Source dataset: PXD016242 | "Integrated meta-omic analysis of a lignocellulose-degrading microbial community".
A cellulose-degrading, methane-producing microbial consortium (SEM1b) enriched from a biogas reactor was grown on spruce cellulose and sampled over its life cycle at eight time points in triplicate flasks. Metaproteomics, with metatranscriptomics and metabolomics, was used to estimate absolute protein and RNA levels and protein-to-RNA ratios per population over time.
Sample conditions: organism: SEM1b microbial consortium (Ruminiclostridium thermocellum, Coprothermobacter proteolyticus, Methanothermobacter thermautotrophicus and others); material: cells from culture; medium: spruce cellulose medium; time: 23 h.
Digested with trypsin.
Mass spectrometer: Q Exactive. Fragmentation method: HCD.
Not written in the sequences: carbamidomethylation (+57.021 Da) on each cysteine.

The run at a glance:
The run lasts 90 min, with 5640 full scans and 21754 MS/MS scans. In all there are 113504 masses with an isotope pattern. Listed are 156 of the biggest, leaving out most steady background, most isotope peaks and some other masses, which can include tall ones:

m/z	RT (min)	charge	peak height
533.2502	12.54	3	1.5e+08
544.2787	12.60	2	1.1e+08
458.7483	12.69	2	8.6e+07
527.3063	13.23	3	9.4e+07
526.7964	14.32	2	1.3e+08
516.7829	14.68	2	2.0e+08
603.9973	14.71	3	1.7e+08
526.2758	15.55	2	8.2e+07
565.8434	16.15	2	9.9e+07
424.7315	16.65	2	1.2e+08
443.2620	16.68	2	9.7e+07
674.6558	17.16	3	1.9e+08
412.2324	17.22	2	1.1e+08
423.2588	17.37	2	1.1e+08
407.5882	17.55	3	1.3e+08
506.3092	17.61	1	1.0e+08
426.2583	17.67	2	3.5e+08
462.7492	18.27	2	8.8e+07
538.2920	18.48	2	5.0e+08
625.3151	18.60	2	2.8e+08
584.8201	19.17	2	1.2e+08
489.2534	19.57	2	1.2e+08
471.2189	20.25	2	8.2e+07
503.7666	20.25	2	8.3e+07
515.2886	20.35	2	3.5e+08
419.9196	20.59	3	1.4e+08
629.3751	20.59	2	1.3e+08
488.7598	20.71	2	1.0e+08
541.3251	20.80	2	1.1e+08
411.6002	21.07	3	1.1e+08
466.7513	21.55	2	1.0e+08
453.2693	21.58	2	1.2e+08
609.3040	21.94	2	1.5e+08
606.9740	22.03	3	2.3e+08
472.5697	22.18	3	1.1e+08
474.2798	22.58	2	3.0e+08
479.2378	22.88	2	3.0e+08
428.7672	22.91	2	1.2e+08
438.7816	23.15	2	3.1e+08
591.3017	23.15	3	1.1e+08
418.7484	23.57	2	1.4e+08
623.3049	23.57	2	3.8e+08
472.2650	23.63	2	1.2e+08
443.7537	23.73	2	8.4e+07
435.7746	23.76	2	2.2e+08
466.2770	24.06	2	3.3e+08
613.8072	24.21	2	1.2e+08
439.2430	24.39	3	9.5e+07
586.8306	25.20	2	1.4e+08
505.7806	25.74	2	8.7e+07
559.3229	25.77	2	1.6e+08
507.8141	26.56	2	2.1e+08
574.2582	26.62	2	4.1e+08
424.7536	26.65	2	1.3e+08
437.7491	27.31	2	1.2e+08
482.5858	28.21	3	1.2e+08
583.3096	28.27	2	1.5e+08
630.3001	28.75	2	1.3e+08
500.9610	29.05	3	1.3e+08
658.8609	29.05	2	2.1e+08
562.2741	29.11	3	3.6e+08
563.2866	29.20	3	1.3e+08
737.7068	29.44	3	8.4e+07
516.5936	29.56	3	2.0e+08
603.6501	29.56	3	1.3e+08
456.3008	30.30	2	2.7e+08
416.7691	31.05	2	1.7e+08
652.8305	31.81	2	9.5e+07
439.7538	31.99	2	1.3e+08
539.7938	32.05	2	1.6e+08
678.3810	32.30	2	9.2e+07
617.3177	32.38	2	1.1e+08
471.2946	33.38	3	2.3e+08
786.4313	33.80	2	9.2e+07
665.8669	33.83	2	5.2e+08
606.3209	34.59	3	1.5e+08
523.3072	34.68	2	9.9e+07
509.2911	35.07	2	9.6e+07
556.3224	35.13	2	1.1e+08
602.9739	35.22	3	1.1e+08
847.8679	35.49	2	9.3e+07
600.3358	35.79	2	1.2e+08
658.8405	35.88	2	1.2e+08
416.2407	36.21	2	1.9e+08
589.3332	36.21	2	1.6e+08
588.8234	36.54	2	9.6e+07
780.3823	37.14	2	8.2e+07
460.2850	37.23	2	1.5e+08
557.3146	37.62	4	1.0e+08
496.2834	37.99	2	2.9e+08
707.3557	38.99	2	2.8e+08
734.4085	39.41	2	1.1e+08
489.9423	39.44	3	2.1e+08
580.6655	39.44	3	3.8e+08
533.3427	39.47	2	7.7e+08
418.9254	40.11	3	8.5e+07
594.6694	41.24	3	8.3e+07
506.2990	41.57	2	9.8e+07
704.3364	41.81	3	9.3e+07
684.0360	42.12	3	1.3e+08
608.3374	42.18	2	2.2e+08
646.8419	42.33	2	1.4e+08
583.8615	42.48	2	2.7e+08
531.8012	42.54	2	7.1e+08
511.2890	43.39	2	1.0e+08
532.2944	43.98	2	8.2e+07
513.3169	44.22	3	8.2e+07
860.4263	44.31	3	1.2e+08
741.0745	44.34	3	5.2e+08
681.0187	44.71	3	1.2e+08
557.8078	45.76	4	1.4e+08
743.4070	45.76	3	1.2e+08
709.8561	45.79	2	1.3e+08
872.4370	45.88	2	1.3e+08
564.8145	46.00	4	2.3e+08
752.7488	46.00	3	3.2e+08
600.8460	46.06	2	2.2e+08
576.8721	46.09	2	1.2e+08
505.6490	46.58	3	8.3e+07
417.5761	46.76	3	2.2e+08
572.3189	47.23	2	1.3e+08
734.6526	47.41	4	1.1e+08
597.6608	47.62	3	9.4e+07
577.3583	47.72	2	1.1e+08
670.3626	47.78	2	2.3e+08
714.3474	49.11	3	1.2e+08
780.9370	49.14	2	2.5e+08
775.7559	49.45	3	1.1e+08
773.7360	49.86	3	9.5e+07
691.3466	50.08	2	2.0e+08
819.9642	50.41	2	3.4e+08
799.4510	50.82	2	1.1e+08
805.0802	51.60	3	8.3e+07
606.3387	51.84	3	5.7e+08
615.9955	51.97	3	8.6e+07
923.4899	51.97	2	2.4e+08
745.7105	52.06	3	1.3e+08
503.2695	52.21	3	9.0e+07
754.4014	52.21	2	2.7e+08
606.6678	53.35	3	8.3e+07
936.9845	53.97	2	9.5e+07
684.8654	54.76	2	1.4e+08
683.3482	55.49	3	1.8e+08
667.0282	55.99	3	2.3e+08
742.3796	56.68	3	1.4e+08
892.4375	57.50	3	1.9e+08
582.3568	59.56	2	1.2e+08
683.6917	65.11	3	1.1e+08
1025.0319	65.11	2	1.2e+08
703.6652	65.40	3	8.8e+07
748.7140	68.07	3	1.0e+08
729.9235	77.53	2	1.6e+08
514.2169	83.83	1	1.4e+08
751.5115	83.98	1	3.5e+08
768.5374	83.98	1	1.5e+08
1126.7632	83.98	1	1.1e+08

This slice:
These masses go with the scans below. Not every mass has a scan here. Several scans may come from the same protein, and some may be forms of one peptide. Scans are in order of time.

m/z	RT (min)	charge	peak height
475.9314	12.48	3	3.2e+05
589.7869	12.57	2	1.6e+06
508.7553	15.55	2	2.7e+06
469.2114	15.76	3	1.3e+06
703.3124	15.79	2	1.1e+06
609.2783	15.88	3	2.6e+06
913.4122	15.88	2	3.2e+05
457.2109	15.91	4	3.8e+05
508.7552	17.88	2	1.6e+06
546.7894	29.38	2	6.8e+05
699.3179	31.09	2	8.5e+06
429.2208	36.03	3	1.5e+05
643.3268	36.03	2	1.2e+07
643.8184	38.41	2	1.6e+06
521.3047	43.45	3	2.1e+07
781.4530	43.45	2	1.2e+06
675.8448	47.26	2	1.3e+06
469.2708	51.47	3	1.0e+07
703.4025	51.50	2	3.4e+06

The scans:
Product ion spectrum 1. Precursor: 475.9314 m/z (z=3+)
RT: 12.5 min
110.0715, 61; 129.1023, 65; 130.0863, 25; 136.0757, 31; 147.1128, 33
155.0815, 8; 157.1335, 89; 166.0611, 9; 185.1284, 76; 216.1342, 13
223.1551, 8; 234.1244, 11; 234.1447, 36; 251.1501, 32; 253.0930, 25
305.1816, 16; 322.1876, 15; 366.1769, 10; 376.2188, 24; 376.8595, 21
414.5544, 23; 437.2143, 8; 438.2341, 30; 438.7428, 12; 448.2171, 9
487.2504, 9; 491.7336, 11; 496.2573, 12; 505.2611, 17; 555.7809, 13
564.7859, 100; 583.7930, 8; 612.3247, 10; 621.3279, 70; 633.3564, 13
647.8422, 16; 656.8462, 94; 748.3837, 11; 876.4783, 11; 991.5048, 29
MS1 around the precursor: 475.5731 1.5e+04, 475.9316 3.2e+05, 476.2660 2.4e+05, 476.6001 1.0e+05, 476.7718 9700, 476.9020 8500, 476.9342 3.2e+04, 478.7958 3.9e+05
Sequence: IALHDKDKEAASK
Estimated probability: 99%
Annotation:
147.1128: y1 +K
234.1447: y2 +S
305.1816: y3 +A
376.2188: y4 +A
505.2611: y5 +E
633.3564: y6 +K
748.3837: y7 +D
876.4783: y8 +K
438.7428: y8++
991.5048: y9 +D
496.2573: y9++
564.7859: y10++ +H
376.8595: y10+++
621.3279: y11++ +L
414.5544: y11+++
656.8462: y12++ +A
438.2341: y12+++
185.1284: b2 +IA
129.1023: y1-H2O
130.0863: y1-NH3
216.1342: y2-H2O
487.2504: y5-H2O
555.7809: y10-H2O++
612.3247: y11-H2O++
647.8422: y12-H2O++
157.1335: a2
223.1551: internal LH-CO
251.1501: internal LH
253.0930: internal HD
322.1876: internal ALH
366.1769: internal LHD
437.2143: internal ALHD
110.0715: H immonium

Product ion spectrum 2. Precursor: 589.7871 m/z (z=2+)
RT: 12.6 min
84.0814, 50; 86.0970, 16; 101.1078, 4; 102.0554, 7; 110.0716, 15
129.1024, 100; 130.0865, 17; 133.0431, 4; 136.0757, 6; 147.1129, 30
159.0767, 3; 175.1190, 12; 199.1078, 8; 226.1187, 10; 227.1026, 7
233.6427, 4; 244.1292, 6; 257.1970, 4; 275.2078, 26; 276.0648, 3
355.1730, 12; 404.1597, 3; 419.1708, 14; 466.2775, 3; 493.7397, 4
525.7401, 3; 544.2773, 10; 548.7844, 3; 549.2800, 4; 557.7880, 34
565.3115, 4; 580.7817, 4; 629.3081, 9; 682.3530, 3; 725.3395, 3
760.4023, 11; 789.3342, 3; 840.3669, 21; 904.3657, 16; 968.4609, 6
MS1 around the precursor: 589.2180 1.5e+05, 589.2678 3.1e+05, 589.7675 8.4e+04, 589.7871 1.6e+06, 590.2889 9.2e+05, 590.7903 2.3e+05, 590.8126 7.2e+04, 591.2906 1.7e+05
Sequence: M[+15.9949]RDPLCDKK
Estimated probability: 99%
Annotation:
147.1129: y1 +K
275.2078: y2 +K
760.4023: y6
419.1708: b3 +M[+15.9949]RD
629.3081: b5 +PL
789.3342: b6 +C
904.3657: b7 +D
129.1024: y1-H2O
130.0865: y1-NH3
257.1970: y2-H2O
355.1730: b3-CH4SO
565.3115: b5-CH4SO
725.3395: b6-CH4SO
840.3669: b7-CH4SO
968.4609: b8-CH4SO
557.7880: precursor-CH4SO++
580.7817: precursor-H2O++
404.1597: internal CDK
84.0814: K-NH3 immonium
86.0970: L/I immonium
101.1078: K immonium
133.0431: C(cam) immonium

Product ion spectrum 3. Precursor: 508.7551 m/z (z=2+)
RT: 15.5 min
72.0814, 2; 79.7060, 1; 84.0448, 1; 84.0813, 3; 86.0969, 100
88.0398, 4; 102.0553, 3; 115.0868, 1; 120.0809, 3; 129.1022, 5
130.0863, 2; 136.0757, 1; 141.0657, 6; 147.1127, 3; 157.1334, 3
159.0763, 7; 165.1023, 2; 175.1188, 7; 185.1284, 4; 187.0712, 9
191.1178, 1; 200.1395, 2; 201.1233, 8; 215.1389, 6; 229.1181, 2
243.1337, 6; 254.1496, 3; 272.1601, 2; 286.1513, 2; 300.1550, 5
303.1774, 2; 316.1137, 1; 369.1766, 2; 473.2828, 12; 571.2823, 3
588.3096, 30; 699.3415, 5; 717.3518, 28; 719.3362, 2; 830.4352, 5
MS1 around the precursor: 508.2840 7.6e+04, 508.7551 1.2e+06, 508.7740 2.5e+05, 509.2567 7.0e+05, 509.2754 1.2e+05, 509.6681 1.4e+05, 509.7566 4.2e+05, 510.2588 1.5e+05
Sequence: ADIEN[+0.9840]GIQR
Estimated probability: 99%
Annotation:
175.1188: y1 +R
303.1774: y2 +Q
473.2828: y4 +GI
588.3096: y5 +N[+0.9840]
717.3518: y6 +E
830.4352: y7 +I
187.0712: b2 +AD
300.1550: b3 +I
286.1513: y2-NH3
571.2823: y5-NH3
699.3415: y6-H2O
159.0763: a2
272.1601: a3
201.1233: internal DI-CO
215.1389: internal IE-CO
229.1181: internal DI
243.1337: internal IE
84.0448: E-H2O immonium
86.0969: L/I immonium
88.0398: D immonium
102.0553: E immonium

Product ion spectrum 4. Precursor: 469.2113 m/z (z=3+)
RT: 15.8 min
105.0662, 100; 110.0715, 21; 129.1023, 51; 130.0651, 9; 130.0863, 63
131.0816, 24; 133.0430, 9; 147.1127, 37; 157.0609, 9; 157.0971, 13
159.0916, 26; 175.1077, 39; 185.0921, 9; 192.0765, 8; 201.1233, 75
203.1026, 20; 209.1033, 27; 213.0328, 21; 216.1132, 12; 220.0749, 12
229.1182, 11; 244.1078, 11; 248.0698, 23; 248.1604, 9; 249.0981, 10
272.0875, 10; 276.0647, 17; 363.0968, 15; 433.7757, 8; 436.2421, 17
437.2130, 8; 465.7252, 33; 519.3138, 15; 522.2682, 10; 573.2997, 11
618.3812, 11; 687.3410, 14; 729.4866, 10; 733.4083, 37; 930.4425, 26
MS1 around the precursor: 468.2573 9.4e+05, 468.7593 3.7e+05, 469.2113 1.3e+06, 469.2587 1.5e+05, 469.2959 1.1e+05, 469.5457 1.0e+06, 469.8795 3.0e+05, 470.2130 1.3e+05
Sequence: SCDIGWNHSTTK
Estimated probability: 99%
Annotation:
147.1127: y1 +K
248.1604: y2 +T
175.1077: y3++ +T
436.2421: y4 +S
573.2997: y5 +H
687.3410: y6 +N
437.2130: y7++ +W
930.4425: y8 +G
465.7252: y8++
522.2682: y9++ +I
248.0698: b2 +SC
363.0968: b3 +D
129.1023: y1-H2O
130.0863: y1-NH3
220.0749: a2
185.0921: internal TT-H2O
201.1233: internal DI-CO
203.1026: internal TT
216.1132: internal GW-CO
229.1182: internal DI
244.1078: internal GW
276.0647: internal CD
110.0715: H immonium
133.0430: C(cam) immonium
159.0916: W immonium

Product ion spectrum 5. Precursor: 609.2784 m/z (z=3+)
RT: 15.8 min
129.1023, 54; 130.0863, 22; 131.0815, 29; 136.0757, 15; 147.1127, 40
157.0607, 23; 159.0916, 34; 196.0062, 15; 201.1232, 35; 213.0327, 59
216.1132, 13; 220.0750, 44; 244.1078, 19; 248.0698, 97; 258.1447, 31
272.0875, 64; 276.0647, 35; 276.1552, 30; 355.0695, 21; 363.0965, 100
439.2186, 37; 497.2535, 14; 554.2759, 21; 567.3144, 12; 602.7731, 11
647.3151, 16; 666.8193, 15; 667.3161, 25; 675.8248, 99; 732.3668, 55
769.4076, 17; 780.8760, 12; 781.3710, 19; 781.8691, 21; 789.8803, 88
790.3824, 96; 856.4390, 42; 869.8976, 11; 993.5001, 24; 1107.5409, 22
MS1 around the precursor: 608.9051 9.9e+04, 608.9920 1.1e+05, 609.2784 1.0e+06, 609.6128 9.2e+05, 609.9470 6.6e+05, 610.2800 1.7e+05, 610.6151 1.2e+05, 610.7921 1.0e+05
Against scan 4, this peptide measures about 420.20 Da heavier. Shared peaks include that scan's b2, b3 and y1. Moved by the same mass, divided by the ion's charge: that scan's y4 to 856.4390 (y7 here), y5 to 993.5001 (y8 here), y6 to 1107.5409 (y9 here), y7++ to 647.3151 (y10++ here), y8++ to 675.8248 (y11++ here).
Sequence: SCDIGWNHSTTKYEK
Estimated probability: 99%
Annotation:
147.1127: y1 +K
276.1552: y2 +E
439.2186: y3 +Y
567.3144: y4 +K
769.4076: y6 +TT
856.4390: y7 +S
993.5001: y8 +H
497.2535: y8++
1107.5409: y9 +N
554.2759: y9++
647.3151: y10++ +W
675.8248: y11++ +G
732.3668: y12++ +I
789.8803: y13++ +D
869.8976: y14++ +C
248.0698: b2 +SC
363.0965: b3 +D
129.1023: y1-H2O
130.0863: y1-NH3
258.1447: y2-H2O
666.8193: y11-H2O++
667.3161: y11-NH3++
780.8760: y13-H2O++
781.3710: y13-NH3++
220.0750: a2
216.1132: internal GW-CO
244.1078: internal GW
276.0647: internal CD
136.0757: Y immonium
159.0916: W immonium
781.8691: y13-NH3++ isotope
790.3824: y13++ isotope

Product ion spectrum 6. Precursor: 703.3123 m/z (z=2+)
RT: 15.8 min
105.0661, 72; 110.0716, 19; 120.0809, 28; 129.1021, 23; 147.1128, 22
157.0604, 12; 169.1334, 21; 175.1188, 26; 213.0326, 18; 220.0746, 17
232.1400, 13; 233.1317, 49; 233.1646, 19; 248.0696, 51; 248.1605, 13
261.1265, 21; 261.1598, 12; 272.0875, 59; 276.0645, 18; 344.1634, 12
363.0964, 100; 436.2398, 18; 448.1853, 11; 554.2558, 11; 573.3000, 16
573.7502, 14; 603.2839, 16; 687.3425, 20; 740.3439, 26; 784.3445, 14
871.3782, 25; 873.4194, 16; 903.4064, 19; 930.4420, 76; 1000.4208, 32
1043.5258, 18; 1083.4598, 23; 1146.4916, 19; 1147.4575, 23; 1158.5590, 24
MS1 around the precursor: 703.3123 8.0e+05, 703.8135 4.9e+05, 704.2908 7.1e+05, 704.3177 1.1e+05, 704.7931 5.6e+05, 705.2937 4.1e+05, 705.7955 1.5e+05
Same neutral mass as scan 4, in a different charge state and at about the same time. The peaks in common include that scan's b2, b3, y1, y2, y4, y5, y6 and y8.
Sequence: SCDIGWNHSTTK
Estimated probability: 99%
Annotation:
147.1128: y1 +K
248.1605: y2 +T
436.2398: y4 +ST
573.3000: y5 +H
687.3425: y6 +N
873.4194: y7 +W
930.4420: y8 +G
1043.5258: y9 +I
1158.5590: y10 +D
248.0696: b2 +SC
363.0964: b3 +D
129.1021: y1-H2O
220.0746: a2
110.0716: H immonium

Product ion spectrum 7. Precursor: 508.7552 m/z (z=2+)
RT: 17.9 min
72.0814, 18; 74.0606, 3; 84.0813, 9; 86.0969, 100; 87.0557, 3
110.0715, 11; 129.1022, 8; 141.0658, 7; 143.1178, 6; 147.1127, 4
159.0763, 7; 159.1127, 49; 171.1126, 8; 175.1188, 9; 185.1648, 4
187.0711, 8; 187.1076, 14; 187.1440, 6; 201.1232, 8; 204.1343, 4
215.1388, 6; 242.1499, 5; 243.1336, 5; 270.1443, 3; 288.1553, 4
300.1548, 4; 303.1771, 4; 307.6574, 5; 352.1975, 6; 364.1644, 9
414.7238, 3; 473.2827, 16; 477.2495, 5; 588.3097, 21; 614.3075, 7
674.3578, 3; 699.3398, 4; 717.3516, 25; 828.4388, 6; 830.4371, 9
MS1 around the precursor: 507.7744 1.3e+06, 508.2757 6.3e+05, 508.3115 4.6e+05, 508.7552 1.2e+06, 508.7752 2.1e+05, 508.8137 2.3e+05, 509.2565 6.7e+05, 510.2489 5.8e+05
Same precursor as scan 3, but 2 min later. The peaks in common include scan 3's b2, b3, y1, y2, y4, y5, y6 and y7.
Sequence: ADIEN[+0.9840]GIQR
Estimated probability: 99%
Annotation:
175.1188: y1 +R
303.1771: y2 +Q
473.2827: y4 +GI
588.3097: y5 +N[+0.9840]
717.3516: y6 +E
830.4371: y7 +I
187.0711: b2 +AD
300.1548: b3 +I
699.3398: y6-H2O
159.0763: a2
143.1178: internal GI-CO
171.1126: internal GI
215.1388: internal IE-CO
242.1499: internal IQ
243.1336: internal IE
86.0969: L/I immonium

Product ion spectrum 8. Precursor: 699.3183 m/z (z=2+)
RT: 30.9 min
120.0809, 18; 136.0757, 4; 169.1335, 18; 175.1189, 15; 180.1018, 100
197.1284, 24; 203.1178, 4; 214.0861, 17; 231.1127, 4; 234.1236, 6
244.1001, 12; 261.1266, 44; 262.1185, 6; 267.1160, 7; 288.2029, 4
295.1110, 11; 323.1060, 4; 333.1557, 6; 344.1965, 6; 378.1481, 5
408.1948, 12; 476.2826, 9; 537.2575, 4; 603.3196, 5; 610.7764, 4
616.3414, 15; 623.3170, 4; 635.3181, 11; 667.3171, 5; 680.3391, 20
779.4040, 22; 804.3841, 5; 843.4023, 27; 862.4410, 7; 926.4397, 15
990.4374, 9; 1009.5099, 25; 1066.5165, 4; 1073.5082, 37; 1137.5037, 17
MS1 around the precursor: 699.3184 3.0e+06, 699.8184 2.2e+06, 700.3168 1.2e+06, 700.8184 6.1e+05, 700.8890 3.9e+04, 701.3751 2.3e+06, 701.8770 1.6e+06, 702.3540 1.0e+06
Sequence: LM[+15.9949]FMYGM[+31.9898]STLR
Estimated probability: 50%
Alternative assignments: LM[+15.9949]FM[+31.9898]YGMSTLR (35%)
The site of the modification is ambiguous.
Annotation, assuming the first:
175.1189: y1 +R
288.2029: y2 +L
476.2826: y4 +ST
990.4374: y8
1137.5037: y9 +F
261.1266: b2 +LM[+15.9949]
408.1948: b3 +F
197.1284: b2-CH4SO
344.1965: b3-CH4SO
667.3171: precursor-CH4SO++
120.0809: F immonium
136.0757: Y immonium

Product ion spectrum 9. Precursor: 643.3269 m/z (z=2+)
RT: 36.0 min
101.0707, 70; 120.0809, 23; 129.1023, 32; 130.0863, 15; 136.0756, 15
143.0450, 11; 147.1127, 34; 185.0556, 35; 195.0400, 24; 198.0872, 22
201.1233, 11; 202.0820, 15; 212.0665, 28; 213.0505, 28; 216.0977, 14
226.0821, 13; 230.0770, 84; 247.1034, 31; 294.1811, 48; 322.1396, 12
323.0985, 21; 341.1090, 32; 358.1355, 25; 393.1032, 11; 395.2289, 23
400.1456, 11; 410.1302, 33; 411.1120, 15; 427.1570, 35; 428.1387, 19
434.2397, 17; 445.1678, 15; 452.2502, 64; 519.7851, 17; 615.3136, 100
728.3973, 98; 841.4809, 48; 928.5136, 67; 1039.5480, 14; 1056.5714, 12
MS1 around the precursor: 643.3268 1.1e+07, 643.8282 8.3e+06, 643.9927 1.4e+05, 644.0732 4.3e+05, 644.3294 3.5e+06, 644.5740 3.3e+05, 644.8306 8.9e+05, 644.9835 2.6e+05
Sequence: DNQSIIYGTFK
Estimated probability: 99%
Annotation:
147.1127: y1 +K
294.1811: y2 +F
395.2289: y3 +T
452.2502: y4 +G
615.3136: y5 +Y
728.3973: y6 +I
841.4809: y7 +I
928.5136: y8 +S
1056.5714: y9 +Q
230.0770: b2 +DN
358.1355: b3 +Q
445.1678: b4 +S
129.1023: y1-H2O
130.0863: y1-NH3
434.2397: y4-H2O
1039.5480: y9-NH3
519.7851: y9-H2O++
212.0665: b2-H2O
213.0505: b2-NH3
341.1090: b3-NH3
427.1570: b4-H2O
428.1387: b4-NH3
202.0820: a2
198.0872: internal QS-H2O
201.1233: internal SI
216.0977: internal QS
322.1396: internal YGT
101.0707: Q immonium
120.0809: F immonium
136.0756: Y immonium

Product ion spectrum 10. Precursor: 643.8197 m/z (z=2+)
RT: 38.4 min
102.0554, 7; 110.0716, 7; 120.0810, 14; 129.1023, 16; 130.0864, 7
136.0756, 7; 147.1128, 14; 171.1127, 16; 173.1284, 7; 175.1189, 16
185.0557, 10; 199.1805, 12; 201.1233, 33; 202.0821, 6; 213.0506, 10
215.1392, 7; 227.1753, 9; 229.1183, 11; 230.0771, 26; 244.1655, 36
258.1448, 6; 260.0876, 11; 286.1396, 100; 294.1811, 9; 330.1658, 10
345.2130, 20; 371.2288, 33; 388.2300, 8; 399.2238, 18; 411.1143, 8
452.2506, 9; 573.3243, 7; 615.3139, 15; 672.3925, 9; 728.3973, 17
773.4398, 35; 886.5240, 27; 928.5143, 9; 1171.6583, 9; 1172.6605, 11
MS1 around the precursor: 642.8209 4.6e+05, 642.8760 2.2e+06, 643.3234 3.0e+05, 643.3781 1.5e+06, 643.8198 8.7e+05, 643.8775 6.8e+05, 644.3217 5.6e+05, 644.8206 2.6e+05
Against scan 9, this peptide measures about 0.99 Da heavier. Recurring here: scan 9's b2, y1, y2, y4, y5, y6 and y8.
Sequence: DNQ[+0.9840]SIIYGTFK
Estimated probability: 90%
Annotation:
147.1128: y1 +K
294.1811: y2 +F
452.2506: y4 +GT
615.3139: y5 +Y
728.3973: y6 +I
928.5143: y8 +SI
230.0771: b2 +DN
129.1023: y1-H2O
130.0864: y1-NH3
213.0506: b2-NH3
202.0821: a2
330.1658: internal Q[+0.9840]SI
120.0810: F immonium
136.0756: Y immonium

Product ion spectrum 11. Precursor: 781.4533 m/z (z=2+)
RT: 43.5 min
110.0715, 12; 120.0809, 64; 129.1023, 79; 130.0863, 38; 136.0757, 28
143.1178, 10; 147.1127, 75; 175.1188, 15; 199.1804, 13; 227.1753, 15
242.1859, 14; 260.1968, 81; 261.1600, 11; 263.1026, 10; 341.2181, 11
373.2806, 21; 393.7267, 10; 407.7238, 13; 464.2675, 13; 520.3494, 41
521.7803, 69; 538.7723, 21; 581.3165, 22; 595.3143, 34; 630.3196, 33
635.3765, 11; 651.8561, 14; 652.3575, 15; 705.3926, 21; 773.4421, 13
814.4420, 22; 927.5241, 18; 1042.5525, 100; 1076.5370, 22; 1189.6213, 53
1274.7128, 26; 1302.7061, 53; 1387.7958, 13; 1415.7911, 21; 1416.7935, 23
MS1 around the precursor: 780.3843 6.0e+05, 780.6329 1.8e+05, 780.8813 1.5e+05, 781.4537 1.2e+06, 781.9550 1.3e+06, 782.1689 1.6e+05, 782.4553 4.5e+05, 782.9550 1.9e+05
Sequence: RKTEDALIDFLLK
Estimated probability: 99%
Annotation:
147.1127: y1 +K
260.1968: y2 +L
373.2806: y3 +L
520.3494: y4 +F
635.3765: y5 +D
630.3196: b5
814.4420: b7 +AL
407.7238: b7++
927.5241: b8 +I
464.2675: b8++
1042.5525: b9 +D
521.7803: b9++
1189.6213: b10 +F
595.3143: b10++
1302.7061: b11 +L
651.8561: b11++
1415.7911: b12 +L
129.1023: y1-H2O
130.0863: y1-NH3
242.1859: y2-H2O
1387.7958: y12-H2O
1274.7128: a11
199.1804: internal LI-CO
227.1753: internal LI
261.1600: internal FL
263.1026: internal DF
120.0809: F immonium
652.3575: b11++ isotope
1416.7935: b12 isotope

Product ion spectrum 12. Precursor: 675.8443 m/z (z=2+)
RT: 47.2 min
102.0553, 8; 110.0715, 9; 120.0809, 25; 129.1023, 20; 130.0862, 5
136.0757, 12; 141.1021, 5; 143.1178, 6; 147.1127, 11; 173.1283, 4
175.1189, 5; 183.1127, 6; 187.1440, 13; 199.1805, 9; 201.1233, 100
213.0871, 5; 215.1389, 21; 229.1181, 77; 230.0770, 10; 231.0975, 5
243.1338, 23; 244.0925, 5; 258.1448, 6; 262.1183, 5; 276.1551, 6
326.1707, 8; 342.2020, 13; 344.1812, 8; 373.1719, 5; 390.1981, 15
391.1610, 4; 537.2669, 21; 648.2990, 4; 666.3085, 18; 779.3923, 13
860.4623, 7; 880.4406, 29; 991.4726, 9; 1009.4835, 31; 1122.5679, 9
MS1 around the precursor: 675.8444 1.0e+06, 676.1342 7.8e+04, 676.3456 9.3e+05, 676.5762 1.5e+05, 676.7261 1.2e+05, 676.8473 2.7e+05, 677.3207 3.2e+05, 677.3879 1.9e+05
Sequence: DLIETIEFNQ[+0.9840]K
Estimated probability: 98%
Annotation:
147.1127: y1 +K
276.1551: y2 +Q[+0.9840]
390.1981: y3 +N
537.2669: y4 +F
666.3085: y5 +E
779.3923: y6 +I
880.4406: y7 +T
1009.4835: y8 +E
1122.5679: y9 +I
229.1181: b2 +DL
342.2020: b3 +I
129.1023: y1-H2O
130.0862: y1-NH3
258.1448: y2-H2O
373.1719: y3-NH3
648.2990: y5-H2O
991.4726: y8-H2O
201.1233: a2
187.1440: internal TI-CO
213.0871: internal ET-H2O
215.1389: internal TI
231.0975: internal ET
243.1338: internal IE
244.0925: internal NQ[+0.9840]
262.1183: internal FN
326.1707: internal IET-H2O
344.1812: internal IET
391.1610: internal EFN
102.0553: E immonium
120.0809: F immonium

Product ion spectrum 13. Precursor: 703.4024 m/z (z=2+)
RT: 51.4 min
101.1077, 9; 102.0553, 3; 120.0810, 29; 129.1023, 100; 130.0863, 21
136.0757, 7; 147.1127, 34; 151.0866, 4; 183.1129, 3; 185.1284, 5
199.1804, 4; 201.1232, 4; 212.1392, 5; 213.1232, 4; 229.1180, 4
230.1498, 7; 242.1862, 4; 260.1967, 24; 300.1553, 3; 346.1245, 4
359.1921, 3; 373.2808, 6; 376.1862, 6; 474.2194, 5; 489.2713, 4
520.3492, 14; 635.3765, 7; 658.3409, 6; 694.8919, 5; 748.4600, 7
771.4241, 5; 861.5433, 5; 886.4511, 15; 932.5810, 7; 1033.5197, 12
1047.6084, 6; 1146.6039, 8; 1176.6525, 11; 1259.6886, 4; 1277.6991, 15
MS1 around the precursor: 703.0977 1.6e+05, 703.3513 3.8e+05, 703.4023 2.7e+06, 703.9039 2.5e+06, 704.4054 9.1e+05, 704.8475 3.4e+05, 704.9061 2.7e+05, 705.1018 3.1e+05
Relative to scan 11, this peptide measures about 156.10 Da lighter. Shared peaks include scan 11's y1, y2, y3, y4 and y5. Shifted by that mass: scan 11's b5 to 474.2194 (b4 here), b7 to 658.3409 (b6 here), b8 to 771.4241 (b7 here), b9 to 886.4511 (b8 here), b10 to 1033.5197 (b9 here).
Sequence: KTEDALIDFLLK
Estimated probability: 99%
Annotation:
147.1127: y1 +K
260.1967: y2 +L
373.2808: y3 +L
520.3492: y4 +F
635.3765: y5 +D
748.4600: y6 +I
861.5433: y7 +L
932.5810: y8 +A
1047.6084: y9 +D
1176.6525: y10 +E
1277.6991: y11 +T
230.1498: b2 +KT
359.1921: b3 +E
474.2194: b4 +D
658.3409: b6 +AL
771.4241: b7 +I
886.4511: b8 +D
1033.5197: b9 +F
1146.6039: b10 +L
1259.6886: b11 +L
129.1023: y1-H2O
130.0863: y1-NH3
242.1862: y2-H2O
212.1392: b2-H2O
213.1232: b2-NH3
101.1077: a1
694.8919: precursor-NH3++
185.1284: internal AL
201.1232: internal ID-CO
229.1180: internal ID
300.1553: internal DAL
346.1245: internal TED
376.1862: internal IDF
489.2713: internal LIDF
102.0553: E immonium
120.0810: F immonium

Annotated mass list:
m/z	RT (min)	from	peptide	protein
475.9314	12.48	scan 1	IALHDKDKEAASK	DUF1911 domain-containing protein (A3DJ96)
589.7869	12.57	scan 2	M[+15.9949]RDPLCDKK	DUF1911 domain-containing protein (A3DJ96)
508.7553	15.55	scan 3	ADIEN[+0.9840]GIQR	DUF1911 domain-containing protein (A3DJ96)
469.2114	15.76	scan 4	SCDIGWNHSTTK	DUF1911 domain-containing protein (A3DJ96)
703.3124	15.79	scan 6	SCDIGWNHSTTK	DUF1911 domain-containing protein (A3DJ96)
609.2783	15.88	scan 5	SCDIGWNHSTTKYEK	DUF1911 domain-containing protein (A3DJ96)
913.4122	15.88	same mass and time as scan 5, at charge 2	SCDIGWNHSTTKYEK	DUF1911 domain-containing protein (A3DJ96)
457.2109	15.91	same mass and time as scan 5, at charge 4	SCDIGWNHSTTKYEK	DUF1911 domain-containing protein (A3DJ96)
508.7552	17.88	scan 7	ADIEN[+0.9840]GIQR	DUF1911 domain-containing protein (A3DJ96)
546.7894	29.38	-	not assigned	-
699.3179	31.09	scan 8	LM[+15.9949]FMYGM[+31.9898]STLR (site uncertain)	DUF1911 domain-containing protein (A3DJ96)
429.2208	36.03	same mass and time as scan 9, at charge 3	DNQSIIYGTFK	DUF1911 domain-containing protein (A3DJ96)
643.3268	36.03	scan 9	DNQSIIYGTFK	DUF1911 domain-containing protein (A3DJ96)
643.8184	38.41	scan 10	DNQ[+0.9840]SIIYGTFK	DUF1911 domain-containing protein (A3DJ96)
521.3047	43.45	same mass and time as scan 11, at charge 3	RKTEDALIDFLLK	DUF1911 domain-containing protein (A3DJ96)
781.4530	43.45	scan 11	RKTEDALIDFLLK	DUF1911 domain-containing protein (A3DJ96)
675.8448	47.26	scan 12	DLIETIEFNQ[+0.9840]K	DUF1911 domain-containing protein (A3DJ96)
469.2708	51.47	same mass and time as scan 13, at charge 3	KTEDALIDFLLK	DUF1911 domain-containing protein (A3DJ96)
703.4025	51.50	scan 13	KTEDALIDFLLK	DUF1911 domain-containing protein (A3DJ96)

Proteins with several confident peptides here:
- Scans 1, 2, 3, 4, 5, 6, 7, 8, 9, 10, 11, 12 and 13: 10 peptides of DUF1911 domain-containing protein (Cthe_2826, A3DJ96, Acetivibrio thermocellus). These scans cover residues 1-20, 34-42, 46-67, 130-157 and 170-182 of its 412 residues.